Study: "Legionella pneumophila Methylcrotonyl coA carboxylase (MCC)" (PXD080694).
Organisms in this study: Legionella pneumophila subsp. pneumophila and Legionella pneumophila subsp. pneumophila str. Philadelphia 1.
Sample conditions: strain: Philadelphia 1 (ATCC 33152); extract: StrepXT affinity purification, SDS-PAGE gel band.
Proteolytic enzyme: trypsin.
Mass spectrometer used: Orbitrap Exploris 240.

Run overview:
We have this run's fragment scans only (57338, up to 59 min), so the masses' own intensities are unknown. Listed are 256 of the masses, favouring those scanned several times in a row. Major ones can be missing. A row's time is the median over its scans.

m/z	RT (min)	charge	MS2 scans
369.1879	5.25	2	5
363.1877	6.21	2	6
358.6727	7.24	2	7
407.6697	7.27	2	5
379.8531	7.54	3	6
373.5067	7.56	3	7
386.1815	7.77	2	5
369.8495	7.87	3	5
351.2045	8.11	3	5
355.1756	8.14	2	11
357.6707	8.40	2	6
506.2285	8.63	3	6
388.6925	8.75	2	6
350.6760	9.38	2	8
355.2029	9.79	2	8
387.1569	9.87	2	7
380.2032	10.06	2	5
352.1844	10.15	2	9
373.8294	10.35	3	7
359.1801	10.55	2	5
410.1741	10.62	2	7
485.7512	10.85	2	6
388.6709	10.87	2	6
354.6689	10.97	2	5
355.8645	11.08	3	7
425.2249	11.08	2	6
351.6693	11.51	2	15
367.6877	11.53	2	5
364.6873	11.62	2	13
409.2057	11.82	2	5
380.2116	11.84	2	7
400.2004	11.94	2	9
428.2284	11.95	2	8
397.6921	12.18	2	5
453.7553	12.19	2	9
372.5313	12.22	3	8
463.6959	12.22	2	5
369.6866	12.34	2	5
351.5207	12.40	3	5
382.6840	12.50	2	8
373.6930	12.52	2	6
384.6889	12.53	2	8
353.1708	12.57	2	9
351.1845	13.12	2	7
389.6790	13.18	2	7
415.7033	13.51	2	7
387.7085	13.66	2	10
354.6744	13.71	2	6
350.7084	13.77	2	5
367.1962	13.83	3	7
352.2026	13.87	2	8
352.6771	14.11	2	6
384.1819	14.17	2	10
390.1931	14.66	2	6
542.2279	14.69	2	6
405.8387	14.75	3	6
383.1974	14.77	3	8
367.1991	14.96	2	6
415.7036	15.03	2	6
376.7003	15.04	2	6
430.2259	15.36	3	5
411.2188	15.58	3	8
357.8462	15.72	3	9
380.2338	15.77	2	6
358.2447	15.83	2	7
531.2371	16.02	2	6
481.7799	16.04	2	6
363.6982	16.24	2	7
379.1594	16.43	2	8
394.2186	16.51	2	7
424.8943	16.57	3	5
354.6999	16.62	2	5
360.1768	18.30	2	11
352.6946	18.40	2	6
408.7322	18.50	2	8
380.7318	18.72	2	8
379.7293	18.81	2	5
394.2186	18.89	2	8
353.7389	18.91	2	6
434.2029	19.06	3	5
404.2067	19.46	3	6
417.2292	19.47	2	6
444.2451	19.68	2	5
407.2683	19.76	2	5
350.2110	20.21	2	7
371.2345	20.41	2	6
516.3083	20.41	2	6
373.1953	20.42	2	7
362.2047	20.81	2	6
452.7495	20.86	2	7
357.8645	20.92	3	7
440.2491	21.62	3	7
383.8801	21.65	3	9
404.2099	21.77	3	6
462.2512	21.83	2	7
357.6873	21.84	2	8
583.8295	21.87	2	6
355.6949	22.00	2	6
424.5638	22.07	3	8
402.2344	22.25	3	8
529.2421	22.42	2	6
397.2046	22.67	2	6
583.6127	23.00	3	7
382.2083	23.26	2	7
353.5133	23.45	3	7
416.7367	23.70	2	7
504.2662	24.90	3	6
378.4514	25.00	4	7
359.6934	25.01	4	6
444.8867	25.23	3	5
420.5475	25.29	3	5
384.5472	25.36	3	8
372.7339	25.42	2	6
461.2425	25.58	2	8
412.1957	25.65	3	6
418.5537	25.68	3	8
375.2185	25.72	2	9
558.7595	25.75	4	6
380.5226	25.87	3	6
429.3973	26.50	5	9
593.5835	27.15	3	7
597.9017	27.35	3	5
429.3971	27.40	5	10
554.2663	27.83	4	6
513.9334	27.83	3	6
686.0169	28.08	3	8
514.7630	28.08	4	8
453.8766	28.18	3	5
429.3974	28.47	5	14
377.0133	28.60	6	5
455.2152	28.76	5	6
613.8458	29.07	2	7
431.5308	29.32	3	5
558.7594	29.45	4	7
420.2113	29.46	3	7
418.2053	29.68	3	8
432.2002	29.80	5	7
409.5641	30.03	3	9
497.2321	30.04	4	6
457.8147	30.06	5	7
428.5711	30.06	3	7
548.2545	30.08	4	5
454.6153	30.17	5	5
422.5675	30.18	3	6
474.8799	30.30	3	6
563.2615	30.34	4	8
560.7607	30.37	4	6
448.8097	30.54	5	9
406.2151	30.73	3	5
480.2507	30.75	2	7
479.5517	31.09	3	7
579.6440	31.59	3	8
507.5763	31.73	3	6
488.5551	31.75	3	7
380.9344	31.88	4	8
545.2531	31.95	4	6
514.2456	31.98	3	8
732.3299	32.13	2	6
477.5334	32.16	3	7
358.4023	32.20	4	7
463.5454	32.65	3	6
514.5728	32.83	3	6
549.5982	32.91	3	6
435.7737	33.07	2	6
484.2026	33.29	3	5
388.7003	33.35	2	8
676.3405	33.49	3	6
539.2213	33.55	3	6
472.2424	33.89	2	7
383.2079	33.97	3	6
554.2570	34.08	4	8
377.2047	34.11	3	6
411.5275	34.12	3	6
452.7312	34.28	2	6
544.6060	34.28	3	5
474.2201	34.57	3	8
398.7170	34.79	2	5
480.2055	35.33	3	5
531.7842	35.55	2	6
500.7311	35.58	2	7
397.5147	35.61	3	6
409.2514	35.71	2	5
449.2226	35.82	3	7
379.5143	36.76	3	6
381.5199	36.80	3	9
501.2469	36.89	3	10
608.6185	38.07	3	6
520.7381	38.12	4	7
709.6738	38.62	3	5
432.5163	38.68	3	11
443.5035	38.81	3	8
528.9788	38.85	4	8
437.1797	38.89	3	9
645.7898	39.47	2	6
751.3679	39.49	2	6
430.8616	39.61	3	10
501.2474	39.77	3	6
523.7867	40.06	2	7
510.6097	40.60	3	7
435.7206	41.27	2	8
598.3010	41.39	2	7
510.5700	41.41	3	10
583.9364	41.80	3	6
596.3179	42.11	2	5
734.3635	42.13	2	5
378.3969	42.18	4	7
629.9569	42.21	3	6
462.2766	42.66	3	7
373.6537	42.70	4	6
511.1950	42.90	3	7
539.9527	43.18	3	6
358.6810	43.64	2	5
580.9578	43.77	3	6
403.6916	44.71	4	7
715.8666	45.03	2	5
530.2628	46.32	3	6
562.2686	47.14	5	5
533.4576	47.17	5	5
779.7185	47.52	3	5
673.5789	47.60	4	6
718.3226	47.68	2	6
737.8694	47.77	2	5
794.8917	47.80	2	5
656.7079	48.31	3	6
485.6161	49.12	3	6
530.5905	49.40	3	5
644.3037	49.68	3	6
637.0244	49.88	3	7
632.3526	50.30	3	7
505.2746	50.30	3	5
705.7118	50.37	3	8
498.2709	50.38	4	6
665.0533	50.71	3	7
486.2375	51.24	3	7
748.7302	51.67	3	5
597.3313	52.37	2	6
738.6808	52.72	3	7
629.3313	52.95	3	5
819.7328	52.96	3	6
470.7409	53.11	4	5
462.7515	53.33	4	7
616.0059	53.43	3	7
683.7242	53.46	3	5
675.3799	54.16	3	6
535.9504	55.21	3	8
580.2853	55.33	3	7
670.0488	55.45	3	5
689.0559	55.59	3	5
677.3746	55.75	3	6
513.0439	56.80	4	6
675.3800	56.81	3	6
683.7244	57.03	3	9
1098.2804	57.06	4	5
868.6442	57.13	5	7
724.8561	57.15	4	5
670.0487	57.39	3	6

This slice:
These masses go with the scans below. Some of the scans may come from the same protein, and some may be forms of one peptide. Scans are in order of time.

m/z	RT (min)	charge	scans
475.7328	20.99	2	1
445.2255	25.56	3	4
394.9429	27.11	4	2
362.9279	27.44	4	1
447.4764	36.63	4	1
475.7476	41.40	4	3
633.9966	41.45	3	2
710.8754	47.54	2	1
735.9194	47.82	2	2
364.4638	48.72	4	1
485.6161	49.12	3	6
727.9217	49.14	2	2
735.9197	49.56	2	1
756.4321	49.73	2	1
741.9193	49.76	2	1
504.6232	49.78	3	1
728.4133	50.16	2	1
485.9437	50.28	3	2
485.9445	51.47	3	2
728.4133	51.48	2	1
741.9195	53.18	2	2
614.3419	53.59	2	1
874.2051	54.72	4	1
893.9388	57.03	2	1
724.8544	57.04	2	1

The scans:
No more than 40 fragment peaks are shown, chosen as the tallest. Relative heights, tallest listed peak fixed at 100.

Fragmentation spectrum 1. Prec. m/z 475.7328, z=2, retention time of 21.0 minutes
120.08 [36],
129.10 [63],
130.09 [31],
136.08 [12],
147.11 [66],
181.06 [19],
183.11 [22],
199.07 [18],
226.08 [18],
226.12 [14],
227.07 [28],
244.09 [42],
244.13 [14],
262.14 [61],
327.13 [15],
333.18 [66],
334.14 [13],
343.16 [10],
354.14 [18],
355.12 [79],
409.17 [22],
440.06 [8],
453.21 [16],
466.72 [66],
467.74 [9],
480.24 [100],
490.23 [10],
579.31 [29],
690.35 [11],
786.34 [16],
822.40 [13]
Proposed sequence: QDQVFADK (confidence 99%)
Protein: Propionyl CoA carboxylase beta subunit (lpg1827, Q5ZUH1)
Matched peaks: 480.24 (y4); 355.12 (b3-NH3); 147.11 (y1); 333.18 (y3); 466.72 (p-H2O²⁺); 129.10 (y1-H2O); 262.14 (y2); 244.09 (b2); 120.08 (immonium F); 130.09 (y1-NH3); 579.31 (y5); 227.07 (b2-NH3); 226.08 (b2-H2O); 354.14 (b3-H2O); 453.21 (b4-H2O); 786.34 (b7-H2O); 334.14 (int. FAD); 822.40 (y7); 690.35 (y6-NH3); 343.16 (int. DQV); 490.23 (int. DQVF)

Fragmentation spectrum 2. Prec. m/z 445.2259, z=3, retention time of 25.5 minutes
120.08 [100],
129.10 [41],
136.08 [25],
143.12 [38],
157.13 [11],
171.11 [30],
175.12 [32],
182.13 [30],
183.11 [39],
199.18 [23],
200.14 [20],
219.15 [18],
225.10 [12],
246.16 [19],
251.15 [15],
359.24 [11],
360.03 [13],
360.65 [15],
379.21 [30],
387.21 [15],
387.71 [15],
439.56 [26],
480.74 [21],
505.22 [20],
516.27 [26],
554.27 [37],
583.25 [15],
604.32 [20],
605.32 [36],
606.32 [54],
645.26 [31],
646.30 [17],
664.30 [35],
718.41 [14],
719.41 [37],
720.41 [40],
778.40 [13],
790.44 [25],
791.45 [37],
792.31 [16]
Proposed sequence: QVFADKEHFGR (confidence 55%)
Protein: Propionyl CoA carboxylase beta subunit (lpg1827, Q5ZUH1), if the peptide is right
Matched peaks: 120.08 (immonium F); 175.12 (y1); 379.21 (y3); 516.27 (y4); 439.56 (p-NH3³⁺); 200.14 (a2); 387.21 (y6²⁺)

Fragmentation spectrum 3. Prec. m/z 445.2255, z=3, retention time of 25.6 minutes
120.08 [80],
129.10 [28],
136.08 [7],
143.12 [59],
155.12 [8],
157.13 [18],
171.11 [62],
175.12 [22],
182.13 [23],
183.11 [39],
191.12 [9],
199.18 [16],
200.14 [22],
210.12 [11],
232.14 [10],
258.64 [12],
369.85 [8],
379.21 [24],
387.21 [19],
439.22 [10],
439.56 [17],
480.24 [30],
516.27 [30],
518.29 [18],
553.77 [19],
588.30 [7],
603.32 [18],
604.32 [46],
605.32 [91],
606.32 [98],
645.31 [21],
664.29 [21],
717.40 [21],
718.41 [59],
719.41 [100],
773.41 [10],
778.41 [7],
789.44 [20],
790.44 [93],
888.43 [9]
Proposed sequence: QVFADKEHFGR (confidence 99%)
Protein: Propionyl CoA carboxylase beta subunit (lpg1827, Q5ZUH1)
Matched peaks: 120.08 (immonium F); 480.24 (y8²⁺); 516.27 (y4); 379.21 (y3); 175.12 (y1); 200.14 (a2); 645.31 (y5); 553.77 (y9²⁺); 387.21 (y6²⁺); 439.56 (p-NH3³⁺); 258.64 (y4²⁺); 210.12 (b2-H2O); 439.22 (p-H2O³⁺); 232.14 (y2); 773.41 (y6); 888.43 (y7)

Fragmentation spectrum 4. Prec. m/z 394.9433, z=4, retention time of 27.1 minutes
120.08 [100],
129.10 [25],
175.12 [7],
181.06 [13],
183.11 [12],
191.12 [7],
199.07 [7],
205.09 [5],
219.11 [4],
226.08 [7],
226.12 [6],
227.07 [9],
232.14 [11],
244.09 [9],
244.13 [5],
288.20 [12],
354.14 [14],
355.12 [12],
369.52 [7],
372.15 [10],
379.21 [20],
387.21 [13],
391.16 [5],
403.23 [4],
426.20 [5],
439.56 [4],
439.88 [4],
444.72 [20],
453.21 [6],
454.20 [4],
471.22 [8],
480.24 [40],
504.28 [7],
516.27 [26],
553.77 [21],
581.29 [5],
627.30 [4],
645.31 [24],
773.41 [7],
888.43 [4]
Relative to scan 3, the neutral mass is about 243.09 Da heavier. The peaks in common include that scan's y3, y4, y5, y6, y6²⁺, y7, y8²⁺ and y9²⁺.
Proposed sequence: QDQVFADKEHFGR (confidence 99%)
Protein: Propionyl CoA carboxylase beta subunit (lpg1827, Q5ZUH1)
Matched peaks: 120.08 (immonium F); 480.24 (y8²⁺); 516.27 (y4); 645.31 (y5); 553.77 (y9²⁺); 444.72 (y7²⁺); 379.21 (y3); 354.14 (b3-H2O); 387.21 (y6²⁺); 355.12 (b3-NH3); 232.14 (y2); 372.15 (b3); 227.07 (b2-NH3); 244.09 (b2); 471.22 (b4); 773.41 (y6); 175.12 (y1); 226.08 (b2-H2O); 191.12 (int. FA-CO); 369.52 (y9³⁺); 453.21 (b4-H2O); 244.13 (int. DK); 888.43 (y7); 219.11 (int. FA); 627.30 (y5-H2O)

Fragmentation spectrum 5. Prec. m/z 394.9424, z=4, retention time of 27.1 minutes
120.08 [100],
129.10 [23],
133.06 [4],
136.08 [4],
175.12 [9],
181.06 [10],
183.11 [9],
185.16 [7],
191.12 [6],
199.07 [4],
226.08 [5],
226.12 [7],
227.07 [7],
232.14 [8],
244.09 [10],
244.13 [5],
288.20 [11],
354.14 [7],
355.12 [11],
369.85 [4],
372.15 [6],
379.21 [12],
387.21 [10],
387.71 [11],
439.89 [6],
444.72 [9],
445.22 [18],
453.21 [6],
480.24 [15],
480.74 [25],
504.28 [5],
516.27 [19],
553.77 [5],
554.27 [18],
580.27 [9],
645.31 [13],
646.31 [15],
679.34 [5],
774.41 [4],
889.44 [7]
Same precursor as scan 4 and at about the same time. Shared peaks include that scan's y2, y3, y4, y5, y6²⁺, y7²⁺, y8²⁺ and y9²⁺.
Proposed sequence: QDQVFADKEHFGR (confidence 99%)
Protein: Propionyl CoA carboxylase beta subunit (lpg1827, Q5ZUH1)
Matched peaks: 120.08 (immonium F); 516.27 (y4); 445.22 (y11³⁺); 480.24 (y8²⁺); 645.31 (y5); 379.21 (y3); 355.12 (b3-NH3); 387.21 (y6²⁺); 244.09 (b2); 175.12 (y1); 444.72 (y7²⁺); 232.14 (y2); 227.07 (b2-NH3); 354.14 (b3-H2O); 453.21 (b4-H2O); 372.15 (b3); 226.08 (b2-H2O); 553.77 (y9²⁺)

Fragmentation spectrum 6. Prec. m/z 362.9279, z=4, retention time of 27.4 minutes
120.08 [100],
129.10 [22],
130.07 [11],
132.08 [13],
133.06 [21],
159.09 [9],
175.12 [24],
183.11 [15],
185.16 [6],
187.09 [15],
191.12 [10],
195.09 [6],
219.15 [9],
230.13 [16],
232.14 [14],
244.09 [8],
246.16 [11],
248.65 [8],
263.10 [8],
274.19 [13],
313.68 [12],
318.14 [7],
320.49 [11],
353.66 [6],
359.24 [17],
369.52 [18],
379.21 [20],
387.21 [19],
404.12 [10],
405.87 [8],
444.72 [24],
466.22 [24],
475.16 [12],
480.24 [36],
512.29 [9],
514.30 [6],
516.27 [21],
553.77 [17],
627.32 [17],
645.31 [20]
Relative to scan 3, this peptide measures about 115.03 Da heavier. The peaks in common include that scan's y1, y2, y3, y4, y5, y6²⁺, y8²⁺ and y9²⁺.
Proposed sequence: DQVFADKEHFGR (confidence 99%)
Protein: Propionyl CoA carboxylase beta subunit (lpg1827, Q5ZUH1)
Matched peaks: 120.08 (immonium F); 480.24 (y8²⁺); 175.12 (y1); 444.72 (y7²⁺); 516.27 (y4); 645.31 (y5); 379.21 (y3); 387.21 (y6²⁺); 369.52 (y9³⁺); 553.77 (y9²⁺); 232.14 (y2); 320.49 (y8³⁺); 244.09 (b2)

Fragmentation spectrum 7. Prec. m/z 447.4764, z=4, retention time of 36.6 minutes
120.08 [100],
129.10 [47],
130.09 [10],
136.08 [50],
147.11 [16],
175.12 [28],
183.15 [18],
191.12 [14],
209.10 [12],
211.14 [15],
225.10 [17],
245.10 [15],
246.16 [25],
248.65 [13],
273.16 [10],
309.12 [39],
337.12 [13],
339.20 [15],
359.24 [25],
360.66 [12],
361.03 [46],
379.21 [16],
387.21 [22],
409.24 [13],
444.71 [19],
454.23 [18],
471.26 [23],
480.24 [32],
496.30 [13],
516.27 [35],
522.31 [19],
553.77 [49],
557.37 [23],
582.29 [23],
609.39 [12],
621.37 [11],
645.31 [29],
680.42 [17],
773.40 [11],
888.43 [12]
Relative to scan 4, this peptide measures about 210.13 Da heavier. Recurring here: that scan's y4, y5, y6, y6²⁺, y7, y7²⁺, y8²⁺ and y9²⁺. Shifted by that mass: scan 4's b2 to 454.23 (b4 here), b3 to 582.29 (b5 here).
Proposed sequence: PLQDQVFADKEHFGR (confidence 99%)
Protein: Propionyl CoA carboxylase beta subunit (lpg1827, Q5ZUH1)
Matched peaks: 120.08 (immonium F); 553.77 (y9²⁺); 516.27 (y4); 480.24 (y8²⁺); 645.31 (y5); 175.12 (y1); 582.29 (b5); 387.21 (y6²⁺); 444.71 (y7²⁺); 183.15 (a2); 454.23 (b4); 379.21 (y3); 211.14 (b2); 339.20 (b3); 888.43 (y7); 773.40 (y6)

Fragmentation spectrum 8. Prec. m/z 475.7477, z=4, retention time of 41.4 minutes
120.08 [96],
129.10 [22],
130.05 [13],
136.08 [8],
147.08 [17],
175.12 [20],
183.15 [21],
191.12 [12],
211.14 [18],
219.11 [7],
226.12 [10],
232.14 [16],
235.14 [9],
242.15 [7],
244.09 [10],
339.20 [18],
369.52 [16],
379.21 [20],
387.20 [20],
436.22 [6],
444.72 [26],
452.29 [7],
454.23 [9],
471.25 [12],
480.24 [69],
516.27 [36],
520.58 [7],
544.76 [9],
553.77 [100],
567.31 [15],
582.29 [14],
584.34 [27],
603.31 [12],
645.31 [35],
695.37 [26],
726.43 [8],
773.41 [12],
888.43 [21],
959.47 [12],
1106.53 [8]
Relative to scan 7, the neutral mass is about 113.09 Da heavier. Recurring here: scan 7's y4, y5, y6, y6²⁺, y7, y7²⁺, y8²⁺ and y9²⁺. Shifted by that mass: that scan's b3 to 452.29 (b4 here), b4 to 567.31 (b5 here), b5 to 695.37 (b6 here).
Proposed sequence: LPLQDQVFADKEHFGR (confidence 99%)
Protein: Propionyl CoA carboxylase beta subunit (lpg1827, Q5ZUH1)
Matched peaks: 553.77 (y9²⁺); 120.08 (immonium F); 480.24 (y8²⁺); 516.27 (y4); 645.31 (y5); 444.72 (y7²⁺); 695.37 (b6); 183.15 (a2); 888.43 (y7); 379.21 (y3); 387.20 (y6²⁺); 175.12 (y1); 339.20 (int. PLQ); 211.14 (b2); 369.52 (y9³⁺); 232.14 (y2); 567.31 (b5); 582.29 (int. PLQDQ); 603.31 (y10²⁺); 959.47 (y8); 471.25 (p-H2O⁴⁺); 773.41 (y6); 191.12 (int. FA-CO); 244.09 (int. QD); 454.23 (int. PLQD); 544.76 (y9-H2O²⁺); 1106.53 (y9); 219.11 (int. FA); 452.29 (b4); 242.15 (int. LQ)

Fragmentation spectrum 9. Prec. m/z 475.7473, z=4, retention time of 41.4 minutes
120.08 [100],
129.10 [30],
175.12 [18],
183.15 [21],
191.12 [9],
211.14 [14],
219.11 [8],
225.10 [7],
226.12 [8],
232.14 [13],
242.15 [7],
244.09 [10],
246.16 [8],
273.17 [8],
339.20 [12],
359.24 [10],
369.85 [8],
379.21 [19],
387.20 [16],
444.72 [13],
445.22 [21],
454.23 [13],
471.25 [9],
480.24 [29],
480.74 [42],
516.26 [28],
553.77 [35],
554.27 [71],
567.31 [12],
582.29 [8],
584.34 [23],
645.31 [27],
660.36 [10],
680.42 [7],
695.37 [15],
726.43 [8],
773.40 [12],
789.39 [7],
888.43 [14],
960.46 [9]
The same precursor as scan 8 and at about the same time. Shared peaks include scan 8's y4, y5, y6, y6²⁺, y7, y7²⁺, y8²⁺ and y9²⁺.
Proposed sequence: LPLQDQVFADKEHFGR (confidence 99%)
Protein: Propionyl CoA carboxylase beta subunit (lpg1827, Q5ZUH1)
Matched peaks: 120.08 (immonium F); 553.77 (y9²⁺); 480.24 (y8²⁺); 516.26 (y4); 645.31 (y5); 183.15 (a2); 379.21 (y3); 175.12 (y1); 387.20 (y6²⁺); 695.37 (b6); 211.14 (b2); 888.43 (y7); 444.72 (y7²⁺); 232.14 (y2); 454.23 (int. PLQD); 339.20 (int. PLQ); 567.31 (b5); 773.40 (y6); 244.09 (int. QD); 471.25 (p-H2O⁴⁺); 191.12 (int. FA-CO); 582.29 (int. PLQDQ); 219.11 (int. FA); 242.15 (int. LQ)

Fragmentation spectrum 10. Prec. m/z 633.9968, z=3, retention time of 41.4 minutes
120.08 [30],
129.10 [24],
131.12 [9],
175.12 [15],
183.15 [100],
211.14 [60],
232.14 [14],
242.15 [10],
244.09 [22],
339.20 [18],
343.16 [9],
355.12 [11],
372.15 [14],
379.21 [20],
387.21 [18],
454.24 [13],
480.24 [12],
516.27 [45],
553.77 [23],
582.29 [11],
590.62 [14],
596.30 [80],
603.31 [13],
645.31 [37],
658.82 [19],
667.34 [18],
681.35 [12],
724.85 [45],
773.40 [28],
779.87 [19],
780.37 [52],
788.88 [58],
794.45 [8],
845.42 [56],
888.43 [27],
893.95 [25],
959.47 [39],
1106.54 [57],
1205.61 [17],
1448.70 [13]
The same neutral mass as scan 8, in a different charge state and at about the same time. The peaks in common include scan 8's y6, y6²⁺, y7, y8, y8²⁺, y9, y9²⁺ and y10²⁺.
Proposed sequence: LPLQDQVFADKEHFGR (confidence 99%)
Protein: Propionyl CoA carboxylase beta subunit (lpg1827, Q5ZUH1)
Matched peaks: 183.15 (a2); 596.30 (y15³⁺); 211.14 (b2); 788.88 (y13²⁺); 1106.54 (y9); 845.42 (y14²⁺); 780.37 (y13-NH3²⁺); 724.85 (y12²⁺); 516.27 (y4); 959.47 (y8); 645.31 (y5); 120.08 (immonium F); 773.40 (y6); 888.43 (y7); 893.95 (y15²⁺); 553.77 (y9²⁺); 244.09 (int. QD); 379.21 (y3); 658.82 (y11-NH3²⁺); 779.87 (y13-H2O²⁺); 339.20 (int. PLQ); 387.21 (y6²⁺); 667.34 (y11²⁺); 1205.61 (y10); 175.12 (y1); 372.15 (int. QDQ); 232.14 (y2); 1448.70 (y12); 603.31 (y10²⁺); 681.35 (int. PLQDQV); 480.24 (y8²⁺); 582.29 (int. PLQDQ); 242.15 (int. LQ); 343.16 (int. DQV); 794.45 (b7)

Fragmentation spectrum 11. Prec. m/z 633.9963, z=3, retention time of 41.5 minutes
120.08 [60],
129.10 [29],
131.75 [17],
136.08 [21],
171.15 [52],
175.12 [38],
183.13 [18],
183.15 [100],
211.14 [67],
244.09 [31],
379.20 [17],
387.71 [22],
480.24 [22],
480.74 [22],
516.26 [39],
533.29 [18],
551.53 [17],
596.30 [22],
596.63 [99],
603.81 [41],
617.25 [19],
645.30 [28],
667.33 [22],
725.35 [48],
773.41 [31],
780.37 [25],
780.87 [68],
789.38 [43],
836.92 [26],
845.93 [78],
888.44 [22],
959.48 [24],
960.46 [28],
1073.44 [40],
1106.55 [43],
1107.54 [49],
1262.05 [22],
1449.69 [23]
Same precursor as scan 10 and at about the same time. The peaks in common include that scan's y5, y6, y7, y8, y8²⁺, y9, y11²⁺ and y15³⁺.
Proposed sequence: LPLQDQVFADKEHFGR (confidence 99%)
Protein: Propionyl CoA carboxylase beta subunit (lpg1827, Q5ZUH1)
Matched peaks: 183.15 (a2); 211.14 (b2); 120.08 (immonium F); 1107.54 (y9 13C); 1106.55 (y9); 516.26 (y4); 175.12 (y1); 244.09 (int. QD); 773.41 (y6); 645.30 (y5); 836.92 (y14-NH3²⁺); 780.37 (y13-NH3²⁺); 959.48 (y8); 596.30 (y15³⁺); 888.44 (y7); 480.74 (y8²⁺ 13C); 667.33 (y11²⁺); 480.24 (y8²⁺); 379.20 (y3)

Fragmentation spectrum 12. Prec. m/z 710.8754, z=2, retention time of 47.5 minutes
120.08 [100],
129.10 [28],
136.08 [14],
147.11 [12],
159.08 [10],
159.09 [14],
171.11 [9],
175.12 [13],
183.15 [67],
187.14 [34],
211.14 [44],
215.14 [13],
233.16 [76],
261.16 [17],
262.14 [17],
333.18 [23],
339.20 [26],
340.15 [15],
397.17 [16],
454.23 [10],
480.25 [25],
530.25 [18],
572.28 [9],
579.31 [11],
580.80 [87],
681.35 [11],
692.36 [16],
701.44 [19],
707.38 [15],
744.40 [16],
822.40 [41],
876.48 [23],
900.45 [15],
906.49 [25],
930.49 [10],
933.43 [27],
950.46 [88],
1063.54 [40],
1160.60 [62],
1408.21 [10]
Compared with scan 1, the neutral mass is about 470.29 Da heavier. Shared peaks include that scan's y1, y2, y3, y4, y5 and y7.
Proposed sequence: FLPLQDQVFADK (confidence 99%)
Protein: Propionyl CoA carboxylase beta subunit (lpg1827, Q5ZUH1)
Matched peaks: 120.08 (immonium F); 950.46 (y8); 580.80 (y10²⁺); 233.16 (a2); 183.15 (int. LP-CO); 1160.60 (y10); 211.14 (int. LP); 822.40 (y7); 1063.54 (y9); 129.10 (y1-H2O); 933.43 (y8-NH3); 339.20 (int. PLQ); 480.25 (y4); 333.18 (y3); 261.16 (b2); 262.14 (y2); 707.38 (y6); 147.11 (y1); 579.31 (y5); 681.35 (int. PLQDQV); 454.23 (int. PLQD); 572.28 (y10-NH3²⁺)

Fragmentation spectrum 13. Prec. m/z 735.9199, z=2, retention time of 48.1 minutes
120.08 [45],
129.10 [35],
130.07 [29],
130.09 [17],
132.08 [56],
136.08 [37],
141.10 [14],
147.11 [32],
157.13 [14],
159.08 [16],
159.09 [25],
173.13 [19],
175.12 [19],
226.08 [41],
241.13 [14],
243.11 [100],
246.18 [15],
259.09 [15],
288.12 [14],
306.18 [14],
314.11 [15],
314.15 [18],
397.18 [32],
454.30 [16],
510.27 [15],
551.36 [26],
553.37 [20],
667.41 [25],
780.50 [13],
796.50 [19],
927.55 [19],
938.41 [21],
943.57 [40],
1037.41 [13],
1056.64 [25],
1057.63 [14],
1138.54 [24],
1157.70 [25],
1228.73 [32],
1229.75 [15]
Proposed sequence: no reliable match

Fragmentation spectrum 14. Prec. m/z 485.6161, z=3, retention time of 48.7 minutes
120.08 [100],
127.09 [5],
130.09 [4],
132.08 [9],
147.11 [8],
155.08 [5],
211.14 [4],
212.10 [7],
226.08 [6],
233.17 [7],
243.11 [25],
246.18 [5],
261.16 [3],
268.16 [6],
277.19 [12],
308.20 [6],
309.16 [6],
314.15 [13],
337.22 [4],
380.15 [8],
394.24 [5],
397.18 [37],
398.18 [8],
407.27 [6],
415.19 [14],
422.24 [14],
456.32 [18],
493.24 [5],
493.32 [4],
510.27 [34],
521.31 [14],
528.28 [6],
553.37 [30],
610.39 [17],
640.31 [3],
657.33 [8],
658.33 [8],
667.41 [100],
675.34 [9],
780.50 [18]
Proposed sequence: NQATIFLGGPPLVK (confidence 99%)
Protein: Propionyl CoA carboxylase beta subunit (lpg1827, Q5ZUH1)
Matched peaks: 120.08 (immonium F); 667.41 (y7); 397.18 (b4-H2O); 510.27 (b5-H2O); 553.37 (y5); 243.11 (b2); 780.50 (y8); 456.32 (y4); 610.39 (y6); 415.19 (b4); 314.15 (b3); 277.19 (y5²⁺); 675.34 (b6); 147.11 (y1); 657.33 (b6-H2O); 658.33 (b6-NH3); 233.17 (int. IF-CO); 212.10 (int. GGP); 407.27 (int. PPLV); 226.08 (b2-NH3); 308.20 (int. PPL); 309.16 (int. GGPP); 528.28 (b5); 246.18 (y2); 127.09 (int. GP-CO); 155.08 (int. GP); 130.09 (y1-NH3); 211.14 (int. PL); 261.16 (int. IF)

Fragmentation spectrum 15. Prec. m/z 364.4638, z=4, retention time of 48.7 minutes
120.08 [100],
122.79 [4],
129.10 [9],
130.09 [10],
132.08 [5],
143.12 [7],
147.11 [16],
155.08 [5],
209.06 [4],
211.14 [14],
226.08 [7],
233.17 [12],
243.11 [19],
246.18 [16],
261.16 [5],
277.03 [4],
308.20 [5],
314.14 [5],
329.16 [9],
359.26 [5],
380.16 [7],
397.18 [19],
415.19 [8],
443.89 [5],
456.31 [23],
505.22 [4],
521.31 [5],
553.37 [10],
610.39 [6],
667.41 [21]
Same neutral mass as scan 14, at another charge and at about the same time. Recurring here: that scan's b3, b4, y1, y2, y4, y5, y6 and y7.
Proposed sequence: NQATIFLGGPPLVK (confidence 99%)
Protein: Propionyl CoA carboxylase beta subunit (lpg1827, Q5ZUH1)
Matched peaks: 120.08 (immonium F); 456.31 (y4); 667.41 (y7); 243.11 (b2); 397.18 (b4-H2O); 246.18 (y2); 147.11 (y1); 211.14 (int. PL); 233.17 (int. IF-CO); 553.37 (y5); 130.09 (y1-NH3); 129.10 (y1-H2O); 415.19 (b4); 226.08 (b2-NH3); 610.39 (y6); 359.26 (y3); 261.16 (int. IF); 155.08 (int. GP); 314.14 (b3)

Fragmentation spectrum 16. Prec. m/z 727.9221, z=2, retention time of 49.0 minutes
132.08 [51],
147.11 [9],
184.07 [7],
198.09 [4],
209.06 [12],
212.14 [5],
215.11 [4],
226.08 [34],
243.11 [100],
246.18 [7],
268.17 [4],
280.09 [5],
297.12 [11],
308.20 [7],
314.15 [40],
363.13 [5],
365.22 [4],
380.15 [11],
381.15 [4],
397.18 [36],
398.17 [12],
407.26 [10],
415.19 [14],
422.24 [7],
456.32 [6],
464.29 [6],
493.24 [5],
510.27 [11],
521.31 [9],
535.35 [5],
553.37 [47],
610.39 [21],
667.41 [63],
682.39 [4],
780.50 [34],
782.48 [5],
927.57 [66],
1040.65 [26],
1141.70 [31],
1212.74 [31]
Same neutral mass as scan 14, at another charge and at about the same time. The peaks in common include that scan's b4, y1, y2, y4, y5, y6, y7 and y8.
Proposed sequence: NQATIFLGGPPLVK (confidence 99%)
Protein: Propionyl CoA carboxylase beta subunit (lpg1827, Q5ZUH1)
Matched peaks: 243.11 (b2); 927.57 (y9); 667.41 (y7); 553.37 (y5); 314.15 (b3); 397.18 (b4-H2O); 780.50 (y8); 226.08 (b2-NH3); 1141.70 (y11); 1212.74 (y12); 1040.65 (y10); 610.39 (y6); 415.19 (b4); 510.27 (b5-H2O); 297.12 (b3-NH3); 407.26 (int. PPLV); 147.11 (y1); 308.20 (int. PPL); 246.18 (y2); 456.32 (y4); 464.29 (y9²⁺); 215.11 (a2); 365.22 (int. GPPL)

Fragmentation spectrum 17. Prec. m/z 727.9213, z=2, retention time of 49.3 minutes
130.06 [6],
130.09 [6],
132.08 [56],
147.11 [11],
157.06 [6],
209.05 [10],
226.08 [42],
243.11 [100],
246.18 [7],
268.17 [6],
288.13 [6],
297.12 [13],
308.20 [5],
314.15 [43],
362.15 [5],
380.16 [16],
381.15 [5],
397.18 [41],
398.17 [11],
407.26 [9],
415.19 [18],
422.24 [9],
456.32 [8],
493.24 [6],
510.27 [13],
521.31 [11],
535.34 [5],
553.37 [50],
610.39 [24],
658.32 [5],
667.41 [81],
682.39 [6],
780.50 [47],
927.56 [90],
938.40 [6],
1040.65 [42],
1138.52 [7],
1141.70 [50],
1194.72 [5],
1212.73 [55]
The same neutral mass as scan 14, at another charge. The peaks in common include that scan's b4, y1, y2, y4, y5, y6, y7 and y8.
Proposed sequence: NQATIFLGGPPLVK (confidence 99%)
Protein: Propionyl CoA carboxylase beta subunit (lpg1827, Q5ZUH1)
Matched peaks: 243.11 (b2); 927.56 (y9); 667.41 (y7); 1212.73 (y12); 1141.70 (y11); 553.37 (y5); 780.50 (y8); 314.15 (b3); 226.08 (b2-NH3); 1040.65 (y10); 397.18 (b4-H2O); 610.39 (y6); 415.19 (b4); 510.27 (b5-H2O); 297.12 (b3-NH3); 147.11 (y1); 398.17 (b4-NH3); 407.26 (int. PPLV); 456.32 (y4); 246.18 (y2); 130.09 (y1-NH3); 1194.72 (y12-H2O); 658.32 (b6-NH3); 308.20 (int. PPL)

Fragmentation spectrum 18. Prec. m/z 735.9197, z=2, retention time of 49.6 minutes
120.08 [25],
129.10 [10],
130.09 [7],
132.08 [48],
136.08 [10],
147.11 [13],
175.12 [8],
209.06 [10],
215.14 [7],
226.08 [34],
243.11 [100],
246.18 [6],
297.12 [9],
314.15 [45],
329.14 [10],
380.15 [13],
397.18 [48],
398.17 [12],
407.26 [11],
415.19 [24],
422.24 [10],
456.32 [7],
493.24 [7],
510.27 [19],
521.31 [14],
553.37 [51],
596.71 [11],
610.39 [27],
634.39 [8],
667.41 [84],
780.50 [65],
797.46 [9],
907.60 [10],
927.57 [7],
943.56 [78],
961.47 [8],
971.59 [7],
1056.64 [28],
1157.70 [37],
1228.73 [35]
Proposed sequence: none found

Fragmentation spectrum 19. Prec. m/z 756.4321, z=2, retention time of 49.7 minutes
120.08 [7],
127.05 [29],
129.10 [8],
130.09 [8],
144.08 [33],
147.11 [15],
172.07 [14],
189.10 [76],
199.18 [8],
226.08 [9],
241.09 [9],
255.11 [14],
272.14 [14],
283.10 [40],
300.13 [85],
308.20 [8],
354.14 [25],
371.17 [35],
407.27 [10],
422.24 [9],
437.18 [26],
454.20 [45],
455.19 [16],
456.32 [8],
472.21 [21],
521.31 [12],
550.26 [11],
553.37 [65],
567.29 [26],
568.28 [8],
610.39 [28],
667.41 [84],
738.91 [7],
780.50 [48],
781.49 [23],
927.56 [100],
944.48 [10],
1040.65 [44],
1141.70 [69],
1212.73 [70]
Compared with scan 16, this peptide measures about 57.02 Da heavier. The peaks in common include scan 16's y5, y6, y7, y8, y9, y10, y11 and y12. Moved by the same mass: scan 16's b2 to 300.13, b3 to 371.17, b4 to 472.21.
Proposed sequence: [Carbamidomethyl]-NQATIFLGGPPLVK (confidence 80%)
Protein: Propionyl CoA carboxylase beta subunit (lpg1827, Q5ZUH1), if the peptide is right
Matched peaks: 927.56 (y9); 300.13 (b2); 667.41 (y7); 1212.73 (y12); 1141.70 (y11); 553.37 (y5); 780.50 (y8); 454.20 (b4-H2O); 1040.65 (y10); 283.10 (b2-NH3); 371.17 (b3); 144.08 (a1); 610.39 (y6); 567.29 (b5-H2O); 354.14 (b3-NH3); 472.21 (b4); 455.19 (b4-NH3); 147.11 (y1); 172.07 (b1); 272.14 (a2); 407.27 (int. PPLV); 308.20 (int. PPL); 129.10 (y1-H2O); 130.09 (y1-NH3); 456.32 (y4); 120.08 (immonium F)

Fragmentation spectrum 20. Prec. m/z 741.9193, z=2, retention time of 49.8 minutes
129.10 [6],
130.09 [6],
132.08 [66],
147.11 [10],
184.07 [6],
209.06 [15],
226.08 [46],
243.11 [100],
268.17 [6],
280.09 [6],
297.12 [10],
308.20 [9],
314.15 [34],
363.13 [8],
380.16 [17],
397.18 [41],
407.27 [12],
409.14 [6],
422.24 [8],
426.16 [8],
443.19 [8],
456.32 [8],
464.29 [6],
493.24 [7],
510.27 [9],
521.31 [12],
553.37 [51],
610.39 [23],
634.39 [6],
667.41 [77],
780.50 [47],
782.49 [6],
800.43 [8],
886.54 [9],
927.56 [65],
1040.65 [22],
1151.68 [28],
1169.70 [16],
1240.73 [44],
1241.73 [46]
Against scan 16, the neutral mass is about 27.99 Da heavier. Recurring here: scan 16's y4, y5, y6, y7, y8, y9, y9²⁺ and y10. Moved by the same mass: that scan's b4 to 443.19, y11 to 1169.70, y12 to 1240.73.
Proposed sequence: NQAT[Formyl]IFLGGPPLVK (confidence 90%)
Protein: Propionyl CoA carboxylase beta subunit (lpg1827, Q5ZUH1)
Matched peaks: 243.11 (b2); 667.41 (y7); 927.56 (y9); 553.37 (y5); 780.50 (y8); 226.08 (b2-NH3); 1241.73 (y12 13C); 1240.73 (y12); 314.15 (b3); 1151.68 (y11-H2O); 610.39 (y6); 1040.65 (y10); 1169.70 (y11); 407.27 (int. PPLV); 297.12 (b3-NH3); 147.11 (y1); 308.20 (int. PPL); 443.19 (b4); 426.16 (b4-NH3); 456.32 (y4); 130.09 (y1-NH3); 464.29 (y9²⁺); 129.10 (y1-H2O)

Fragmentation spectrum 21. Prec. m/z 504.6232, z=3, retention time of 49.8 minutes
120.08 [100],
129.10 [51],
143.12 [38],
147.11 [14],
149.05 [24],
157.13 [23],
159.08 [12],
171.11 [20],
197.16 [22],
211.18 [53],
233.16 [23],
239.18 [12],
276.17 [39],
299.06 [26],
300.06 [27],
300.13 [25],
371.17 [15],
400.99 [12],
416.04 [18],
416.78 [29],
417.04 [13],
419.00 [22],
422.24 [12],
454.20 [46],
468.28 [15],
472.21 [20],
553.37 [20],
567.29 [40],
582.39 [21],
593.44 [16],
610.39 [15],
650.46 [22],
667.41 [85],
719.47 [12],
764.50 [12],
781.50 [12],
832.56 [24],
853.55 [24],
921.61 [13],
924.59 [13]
Relative to scan 16, the neutral mass is about 57.02 Da heavier. Shared peaks include that scan's y1, y5, y6 and y7. Shifted by that mass: that scan's b2 to 300.13, b3 to 371.17, b4 to 472.21.
Proposed sequence: [Carbamidomethyl]-NQATIFLGGPPLVK (confidence 75%)
Protein: Propionyl CoA carboxylase beta subunit (lpg1827, Q5ZUH1), if the peptide is right
Matched peaks: 120.08 (immonium F); 667.41 (y7); 129.10 (y1-H2O); 454.20 (b4-H2O); 567.29 (b5-H2O); 300.13 (b2); 553.37 (y5); 472.21 (b4); 610.39 (y6); 371.17 (b3); 147.11 (y1)

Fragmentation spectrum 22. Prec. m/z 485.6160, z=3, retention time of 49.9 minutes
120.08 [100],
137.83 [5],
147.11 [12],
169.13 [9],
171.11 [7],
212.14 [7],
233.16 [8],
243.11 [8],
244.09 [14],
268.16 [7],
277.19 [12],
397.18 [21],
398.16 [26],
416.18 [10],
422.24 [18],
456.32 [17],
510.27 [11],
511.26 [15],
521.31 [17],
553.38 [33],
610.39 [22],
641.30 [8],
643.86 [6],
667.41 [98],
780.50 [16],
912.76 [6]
Same neutral mass as scan 15, in a different charge state. The peaks in common include scan 15's b2, y1, y4, y5, y6 and y7.
Proposed sequence: NQATIFLGGPPLVK (confidence 99%)
Protein: Propionyl CoA carboxylase beta subunit (lpg1827, Q5ZUH1)
Matched peaks: 120.08 (immonium F); 667.41 (y7); 553.38 (y5); 398.16 (b4-NH3); 610.39 (y6); 397.18 (b4-H2O); 456.32 (y4); 780.50 (y8); 147.11 (y1); 277.19 (y5²⁺); 510.27 (b5-H2O); 243.11 (b2); 171.11 (int. LG)

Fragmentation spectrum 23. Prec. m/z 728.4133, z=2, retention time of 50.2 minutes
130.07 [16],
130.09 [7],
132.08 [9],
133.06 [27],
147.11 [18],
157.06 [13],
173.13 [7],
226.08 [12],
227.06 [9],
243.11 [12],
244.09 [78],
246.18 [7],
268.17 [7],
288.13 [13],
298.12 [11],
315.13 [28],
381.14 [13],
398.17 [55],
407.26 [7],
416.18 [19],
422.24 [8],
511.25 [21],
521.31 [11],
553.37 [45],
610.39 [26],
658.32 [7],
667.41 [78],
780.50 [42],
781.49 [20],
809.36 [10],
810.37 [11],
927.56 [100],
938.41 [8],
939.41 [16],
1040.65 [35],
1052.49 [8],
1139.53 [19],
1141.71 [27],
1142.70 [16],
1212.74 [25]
Relative to scan 16, the neutral mass is about 0.98 Da heavier. The peaks in common include scan 16's y5, y6, y7, y8, y9, y10, y11 and y12. Moved by the same mass: that scan's b2 to 244.09, b3 to 315.13, b4 to 416.18.
Proposed sequence: N[Deamidated]QATIFLGGPPLVK (confidence 90%); else NQ[Deamidated]ATIFLGGPPLVK (confidence 10%)
Protein: Propionyl CoA carboxylase beta subunit (lpg1827, Q5ZUH1)
Matched peaks (top candidate): 927.56 (y9); 244.09 (b2); 667.41 (y7); 398.17 (b4-H2O); 553.37 (y5); 780.50 (y8); 1040.65 (y10); 315.13 (b3); 1141.71 (y11); 610.39 (y6); 1212.74 (y12); 511.25 (b5-H2O); 416.18 (b4); 147.11 (y1); 226.08 (b2-H2O); 227.06 (b2-NH3); 130.09 (y1-NH3); 407.26 (int. PPLV); 658.32 (b6-H2O); 246.18 (y2)

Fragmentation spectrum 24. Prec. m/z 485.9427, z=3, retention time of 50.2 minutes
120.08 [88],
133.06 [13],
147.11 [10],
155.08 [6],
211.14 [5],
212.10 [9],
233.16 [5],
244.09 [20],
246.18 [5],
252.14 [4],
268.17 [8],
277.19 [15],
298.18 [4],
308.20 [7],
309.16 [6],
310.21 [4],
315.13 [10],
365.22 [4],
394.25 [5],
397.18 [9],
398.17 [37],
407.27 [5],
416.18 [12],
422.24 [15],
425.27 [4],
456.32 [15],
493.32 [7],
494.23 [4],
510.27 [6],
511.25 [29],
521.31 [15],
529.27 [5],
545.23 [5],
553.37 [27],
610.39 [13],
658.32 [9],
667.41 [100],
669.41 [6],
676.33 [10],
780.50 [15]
Same neutral mass as scan 23, in a different charge state and at about the same time. The peaks in common include that scan's b3, b4, y1, y2, y5, y6, y7 and y8.
Proposed sequence: N[Deamidated]QATIFLGGPPLVK (confidence 95%); else NQ[Deamidated]ATIFLGGPPLVK (confidence 5%)
Protein: Propionyl CoA carboxylase beta subunit (lpg1827, Q5ZUH1)
Matched peaks (top candidate): 667.41 (y7); 120.08 (immonium F); 398.17 (b4-H2O); 511.25 (b5-H2O); 553.37 (y5); 244.09 (b2); 456.32 (y4); 780.50 (y8); 277.19 (y5²⁺); 610.39 (y6); 416.18 (b4); 147.11 (y1); 676.33 (b6); 315.13 (b3); 212.10 (int. GGP); 658.32 (b6-H2O); 308.20 (int. PPL); 155.08 (int. GP); 309.16 (int. GGPP); 211.14 (int. PL); 529.27 (b5); 246.18 (y2); 407.27 (int. PPLV); 310.21 (int. PLV); 365.22 (int. GPPL); 252.14 (int. GPP)

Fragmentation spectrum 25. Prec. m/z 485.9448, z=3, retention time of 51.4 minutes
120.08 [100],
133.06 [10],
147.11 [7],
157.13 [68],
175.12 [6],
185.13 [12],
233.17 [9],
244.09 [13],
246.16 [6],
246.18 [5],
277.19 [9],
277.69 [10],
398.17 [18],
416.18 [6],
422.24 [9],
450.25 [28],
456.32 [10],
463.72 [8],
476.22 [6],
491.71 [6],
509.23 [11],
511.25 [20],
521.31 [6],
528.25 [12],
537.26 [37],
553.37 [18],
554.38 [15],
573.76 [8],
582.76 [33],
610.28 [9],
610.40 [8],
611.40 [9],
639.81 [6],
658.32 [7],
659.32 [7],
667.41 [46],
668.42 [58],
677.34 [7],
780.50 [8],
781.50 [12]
Same neutral mass as scan 23, in a different charge state. Recurring here: that scan's b2, b4, y1, y2, y5, y6, y7 and y8.
Proposed sequence: N[Deamidated]QATIFLGGPPLVK (confidence 90%); else NQ[Deamidated]ATIFLGGPPLVK (confidence 5%)
Protein: Propionyl CoA carboxylase beta subunit (lpg1827, Q5ZUH1)
Matched peaks (top candidate): 120.08 (immonium F); 667.41 (y7); 511.25 (b5-H2O); 398.17 (b4-H2O); 553.37 (y5); 244.09 (b2); 456.32 (y4); 277.19 (y5²⁺); 610.40 (y6); 780.50 (y8); 147.11 (y1); 658.32 (b6-H2O); 416.18 (b4); 246.18 (y2)

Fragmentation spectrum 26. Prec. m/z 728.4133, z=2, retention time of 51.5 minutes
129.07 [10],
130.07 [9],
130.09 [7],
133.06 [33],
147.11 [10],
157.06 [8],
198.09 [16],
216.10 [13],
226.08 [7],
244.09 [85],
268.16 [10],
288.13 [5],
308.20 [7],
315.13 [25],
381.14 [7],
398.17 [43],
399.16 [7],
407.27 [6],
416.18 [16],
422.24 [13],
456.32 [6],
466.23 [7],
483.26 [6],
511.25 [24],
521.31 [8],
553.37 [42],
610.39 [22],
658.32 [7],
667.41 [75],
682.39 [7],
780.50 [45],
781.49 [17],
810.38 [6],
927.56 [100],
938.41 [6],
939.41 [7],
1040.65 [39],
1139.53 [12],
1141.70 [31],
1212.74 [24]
The same precursor as scan 23. Recurring here: scan 23's y5, y6, y7, y8, y9, y10, y11 and y12.
Proposed sequence: N[Deamidated]QATIFLGGPPLVK (confidence 90%); else NQ[Deamidated]ATIFLGGPPLVK (confidence 10%)
Protein: Propionyl CoA carboxylase beta subunit (lpg1827, Q5ZUH1)
Matched peaks (top candidate): 927.56 (y9); 244.09 (b2); 667.41 (y7); 780.50 (y8); 398.17 (b4-H2O); 553.37 (y5); 1040.65 (y10); 1141.70 (y11); 315.13 (b3); 511.25 (b5-H2O); 1212.74 (y12); 610.39 (y6); 416.18 (b4); 216.10 (a2); 147.11 (y1); 226.08 (b2-H2O); 308.20 (int. PPL); 658.32 (b6-H2O); 130.09 (y1-NH3); 407.27 (int. PPLV); 456.32 (y4)

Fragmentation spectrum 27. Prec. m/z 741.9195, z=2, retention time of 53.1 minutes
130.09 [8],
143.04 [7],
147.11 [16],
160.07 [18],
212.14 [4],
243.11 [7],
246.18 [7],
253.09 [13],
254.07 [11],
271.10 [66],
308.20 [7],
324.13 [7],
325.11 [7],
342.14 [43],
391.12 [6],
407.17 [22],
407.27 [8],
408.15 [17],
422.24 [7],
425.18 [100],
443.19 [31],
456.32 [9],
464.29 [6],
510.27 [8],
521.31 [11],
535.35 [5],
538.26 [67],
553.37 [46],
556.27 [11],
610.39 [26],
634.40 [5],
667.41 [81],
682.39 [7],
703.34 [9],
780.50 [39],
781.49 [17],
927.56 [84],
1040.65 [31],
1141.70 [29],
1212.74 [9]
The same precursor as scan 20, but 3 min later. A modification may sit on another residue here, which would move the fragments between the two sites. Recurring here: scan 20's y4, y5, y6, y7, y8, y9, y9²⁺ and y10.
Proposed sequence: [Formyl]-NQATIFLGGPPLVK (confidence 90%)
Protein: Propionyl CoA carboxylase beta subunit (lpg1827, Q5ZUH1)
Matched peaks: 425.18 (b4-H2O); 927.56 (y9); 667.41 (y7); 538.26 (b5-H2O); 271.10 (b2); 553.37 (y5); 342.14 (b3); 780.50 (y8); 443.19 (b4); 1040.65 (y10); 1141.70 (y11); 610.39 (y6); 147.11 (y1); 253.09 (b2-H2O); 254.07 (b2-NH3); 556.27 (b5); 703.34 (b6); 456.32 (y4); 1212.74 (y12); 407.27 (int. PPLV); 130.09 (y1-NH3); 325.11 (b3-NH3); 308.20 (int. PPL); 246.18 (y2); 243.11 (a2); 143.04 (b1); 324.13 (b3-H2O); 464.29 (y9²⁺)

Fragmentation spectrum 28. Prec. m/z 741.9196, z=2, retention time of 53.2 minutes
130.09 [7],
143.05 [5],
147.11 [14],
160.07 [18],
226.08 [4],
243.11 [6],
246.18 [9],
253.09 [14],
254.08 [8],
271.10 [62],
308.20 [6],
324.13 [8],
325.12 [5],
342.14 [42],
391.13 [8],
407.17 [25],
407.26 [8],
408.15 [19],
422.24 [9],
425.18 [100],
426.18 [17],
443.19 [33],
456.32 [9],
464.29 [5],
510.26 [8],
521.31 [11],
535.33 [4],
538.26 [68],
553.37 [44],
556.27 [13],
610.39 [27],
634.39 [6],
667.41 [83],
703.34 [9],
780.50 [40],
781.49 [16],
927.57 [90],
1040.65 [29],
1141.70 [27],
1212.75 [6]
Same precursor as scan 27 and at about the same time. The peaks in common include that scan's y5, y6, y7, y8, y9, y9²⁺, y10 and y11.
Proposed sequence: [Formyl]-NQATIFLGGPPLVK (confidence 90%)
Protein: Propionyl CoA carboxylase beta subunit (lpg1827, Q5ZUH1)
Matched peaks: 425.18 (b4-H2O); 927.57 (y9); 667.41 (y7); 538.26 (b5-H2O); 271.10 (b2); 553.37 (y5); 342.14 (b3); 780.50 (y8); 443.19 (b4); 1040.65 (y10); 610.39 (y6); 1141.70 (y11); 253.09 (b2-H2O); 147.11 (y1); 556.27 (b5); 246.18 (y2); 456.32 (y4); 703.34 (b6); 254.08 (b2-NH3); 324.13 (b3-H2O); 407.26 (int. PPLV); 130.09 (y1-NH3); 243.11 (a2); 308.20 (int. PPL); 464.29 (y9²⁺); 325.12 (b3-NH3); 143.05 (b1)

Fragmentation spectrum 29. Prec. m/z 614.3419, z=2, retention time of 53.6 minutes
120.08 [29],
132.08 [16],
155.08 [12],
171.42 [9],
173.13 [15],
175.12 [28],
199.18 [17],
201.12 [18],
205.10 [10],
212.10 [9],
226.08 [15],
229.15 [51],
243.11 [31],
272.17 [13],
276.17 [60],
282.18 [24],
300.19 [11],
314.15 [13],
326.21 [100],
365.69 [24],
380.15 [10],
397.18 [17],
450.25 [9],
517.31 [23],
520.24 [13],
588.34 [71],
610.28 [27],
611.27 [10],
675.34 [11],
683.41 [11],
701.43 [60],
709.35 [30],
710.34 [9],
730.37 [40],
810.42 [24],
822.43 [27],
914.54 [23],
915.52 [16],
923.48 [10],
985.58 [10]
Relative to scan 15, this peptide measures about 227.16 Da lighter. Shared peaks include that scan's b2 and b3. Moved by the same mass: that scan's y4 to 229.15 (y2 here), y5 to 326.21 (y3 here).
Proposed sequence: NQATIFLGGPPL (confidence 60%)
Protein: Propionyl CoA carboxylase beta subunit (lpg1827, Q5ZUH1), if the peptide is right
Matched peaks: 326.21 (y3); 229.15 (y2); 243.11 (b2); 120.08 (immonium F); 914.54 (y9); 397.18 (b4-H2O); 226.08 (b2-NH3); 314.15 (b3); 675.34 (b6); 985.58 (y10); 212.10 (int. GGP)

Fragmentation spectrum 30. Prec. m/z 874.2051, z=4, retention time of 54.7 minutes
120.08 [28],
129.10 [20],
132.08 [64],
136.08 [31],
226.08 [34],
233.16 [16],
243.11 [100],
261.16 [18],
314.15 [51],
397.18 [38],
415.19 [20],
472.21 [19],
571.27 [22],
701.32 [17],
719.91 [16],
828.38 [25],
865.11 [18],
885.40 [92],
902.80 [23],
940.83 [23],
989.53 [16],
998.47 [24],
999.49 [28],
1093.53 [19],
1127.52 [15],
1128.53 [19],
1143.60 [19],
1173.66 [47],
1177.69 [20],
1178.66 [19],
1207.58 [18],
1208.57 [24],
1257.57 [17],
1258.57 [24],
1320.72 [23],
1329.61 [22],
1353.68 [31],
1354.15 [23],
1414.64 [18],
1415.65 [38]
Proposed sequence: NQATIFLGGPPLVKAATGEVISAEELGGAEVHC[Carbamidomethyl]R at M+2 (confidence 90%)
Protein: Propionyl CoA carboxylase beta subunit (lpg1827, Q5ZUH1)
Matched peaks: 243.11 (b2); 885.40 (y8); 314.15 (b3); 397.18 (b4-H2O); 1415.65 (y13 13C); 226.08 (b2-NH3); 120.08 (immonium F); 828.38 (y7); 998.47 (y9); 571.27 (y4); 415.19 (b4); 472.21 (y3); 1414.64 (y13); 261.16 (int. IF); 233.16 (int. IF-CO); 1127.52 (y10)

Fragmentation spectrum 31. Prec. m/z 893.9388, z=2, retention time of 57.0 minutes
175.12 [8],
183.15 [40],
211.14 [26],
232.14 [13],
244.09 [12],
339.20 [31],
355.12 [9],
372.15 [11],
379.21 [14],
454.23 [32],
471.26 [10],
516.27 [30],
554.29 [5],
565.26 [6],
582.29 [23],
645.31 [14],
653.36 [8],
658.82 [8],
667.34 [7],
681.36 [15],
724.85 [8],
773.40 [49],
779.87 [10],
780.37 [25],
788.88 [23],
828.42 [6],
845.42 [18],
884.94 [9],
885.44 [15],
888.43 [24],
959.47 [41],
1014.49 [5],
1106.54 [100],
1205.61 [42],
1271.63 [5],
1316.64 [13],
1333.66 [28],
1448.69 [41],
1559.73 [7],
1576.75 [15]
The same neutral mass as scan 7, at another charge, but 20 min later. The peaks in common include scan 7's b4, b5, y1, y3, y4, y5, y6 and y7.
Proposed sequence: PLQDQVFADKEHFGR (confidence 90%)
Protein: Propionyl CoA carboxylase beta subunit (lpg1827, Q5ZUH1)
Matched peaks: 1106.54 (y9); 773.40 (y6); 1205.61 (y10); 959.47 (y8); 1448.69 (y12); 183.15 (a2); 454.23 (b4); 339.20 (b3); 516.27 (y4); 1333.66 (y11); 211.14 (b2); 780.37 (y13-NH3²⁺); 888.43 (y7); 788.88 (y13²⁺); 582.29 (b5); 845.42 (y14²⁺); 681.36 (b6); 1576.75 (y13); 885.44 (p-NH3²⁺); 645.31 (y5); 379.21 (y3); 232.14 (y2); 1316.64 (y11-NH3); 244.09 (int. QD); 372.15 (int. QDQ); 779.87 (y13-H2O²⁺); 884.94 (p-H2O²⁺); 653.36 (a6); 658.82 (y11-NH3²⁺); 724.85 (y12²⁺); 175.12 (y1); 1559.73 (y13-NH3); 667.34 (y11²⁺); 828.42 (b7); 565.26 (b5-NH3); 1014.49 (b9); 554.29 (a5); 1271.63 (b11)

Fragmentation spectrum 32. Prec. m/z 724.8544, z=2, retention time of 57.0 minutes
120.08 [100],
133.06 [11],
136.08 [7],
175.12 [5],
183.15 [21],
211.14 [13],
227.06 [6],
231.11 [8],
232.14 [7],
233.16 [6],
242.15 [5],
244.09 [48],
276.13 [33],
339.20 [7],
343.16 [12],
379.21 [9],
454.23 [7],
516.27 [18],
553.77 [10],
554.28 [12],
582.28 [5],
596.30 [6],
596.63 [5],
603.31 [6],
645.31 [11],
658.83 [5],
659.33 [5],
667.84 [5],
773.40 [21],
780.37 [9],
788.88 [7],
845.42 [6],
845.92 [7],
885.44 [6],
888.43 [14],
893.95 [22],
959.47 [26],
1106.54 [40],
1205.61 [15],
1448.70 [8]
Same neutral mass as scan 6, at another charge, but 30 min later. Shared peaks include that scan's b2, y1, y2, y3, y4, y5 and y9²⁺.
Proposed sequence: DQVFADKEHFGR (confidence 90%)
Protein: Propionyl CoA carboxylase beta subunit (lpg1827, Q5ZUH1)
Matched peaks: 120.08 (immonium F); 244.09 (b2); 1106.54 (y9); 959.47 (y8); 773.40 (y6); 516.27 (y4); 1205.61 (y10); 888.43 (y7); 343.16 (b3); 554.28 (y9²⁺ 13C); 645.31 (y5); 553.77 (y9²⁺); 379.21 (y3); 1448.70 (p); 232.14 (y2); 603.31 (y10²⁺); 227.06 (b2-NH3); 175.12 (y1)

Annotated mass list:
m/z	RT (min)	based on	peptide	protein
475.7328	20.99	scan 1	QDQVFADK	Propionyl CoA carboxylase beta subunit (Q5ZUH1)
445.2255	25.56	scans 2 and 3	QVFADKEHFGR	Propionyl CoA carboxylase beta subunit (Q5ZUH1)
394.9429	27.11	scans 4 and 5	QDQVFADKEHFGR	Propionyl CoA carboxylase beta subunit (Q5ZUH1)
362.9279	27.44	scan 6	DQVFADKEHFGR	Propionyl CoA carboxylase beta subunit (Q5ZUH1)
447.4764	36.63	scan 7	PLQDQVFADKEHFGR	Propionyl CoA carboxylase beta subunit (Q5ZUH1)
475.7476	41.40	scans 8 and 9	LPLQDQVFADKEHFGR	Propionyl CoA carboxylase beta subunit (Q5ZUH1)
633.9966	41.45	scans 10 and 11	LPLQDQVFADKEHFGR	Propionyl CoA carboxylase beta subunit (Q5ZUH1)
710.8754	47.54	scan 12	FLPLQDQVFADK	Propionyl CoA carboxylase beta subunit (Q5ZUH1)
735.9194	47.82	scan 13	not assigned	-
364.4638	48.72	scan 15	NQATIFLGGPPLVK	Propionyl CoA carboxylase beta subunit (Q5ZUH1)
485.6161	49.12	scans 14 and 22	NQATIFLGGPPLVK	Propionyl CoA carboxylase beta subunit (Q5ZUH1)
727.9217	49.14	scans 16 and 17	NQATIFLGGPPLVK	Propionyl CoA carboxylase beta subunit (Q5ZUH1)
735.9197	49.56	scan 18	not assigned	-
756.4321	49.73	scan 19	[Carbamidomethyl]-NQATIFLGGPPLVK (uncertain)	Propionyl CoA carboxylase beta subunit (Q5ZUH1), if the peptide is right
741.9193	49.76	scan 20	NQAT[Formyl]IFLGGPPLVK	Propionyl CoA carboxylase beta subunit (Q5ZUH1)
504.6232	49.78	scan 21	[Carbamidomethyl]-NQATIFLGGPPLVK (uncertain)	Propionyl CoA carboxylase beta subunit (Q5ZUH1), if the peptide is right
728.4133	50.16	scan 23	N[Deamidated]QATIFLGGPPLVK (site uncertain)	Propionyl CoA carboxylase beta subunit (Q5ZUH1)
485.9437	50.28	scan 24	N[Deamidated]QATIFLGGPPLVK (site uncertain)	Propionyl CoA carboxylase beta subunit (Q5ZUH1)
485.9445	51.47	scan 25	N[Deamidated]QATIFLGGPPLVK (site uncertain)	Propionyl CoA carboxylase beta subunit (Q5ZUH1)
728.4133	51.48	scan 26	N[Deamidated]QATIFLGGPPLVK (site uncertain)	Propionyl CoA carboxylase beta subunit (Q5ZUH1)
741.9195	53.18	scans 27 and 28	[Formyl]-NQATIFLGGPPLVK	Propionyl CoA carboxylase beta subunit (Q5ZUH1)
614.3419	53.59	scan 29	NQATIFLGGPPL (uncertain)	Propionyl CoA carboxylase beta subunit (Q5ZUH1), if the peptide is right
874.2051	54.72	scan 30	NQATIFLGGPPLVKAATGEVISAEELGGAEVHC[Carbamidomethyl]R at M+2	Propionyl CoA carboxylase beta subunit (Q5ZUH1)
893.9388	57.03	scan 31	PLQDQVFADKEHFGR	Propionyl CoA carboxylase beta subunit (Q5ZUH1)
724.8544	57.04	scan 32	DQVFADKEHFGR	Propionyl CoA carboxylase beta subunit (Q5ZUH1)

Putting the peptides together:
- Scans 1, 3, 4, 5, 6, 7, 8, 9, 10, 11, 12, 14, 15, 16, 17, 20, 22, 23, 24, 25, 26, 27, 28, 30, 31 and 32: 9 peptides of Propionyl CoA carboxylase beta subunit (lpg1827, Q5ZUH1). These scans cover residues 149-165 and 207-240 of its 535 residues. Scans 2, 19, 21 and 29 may belong here too.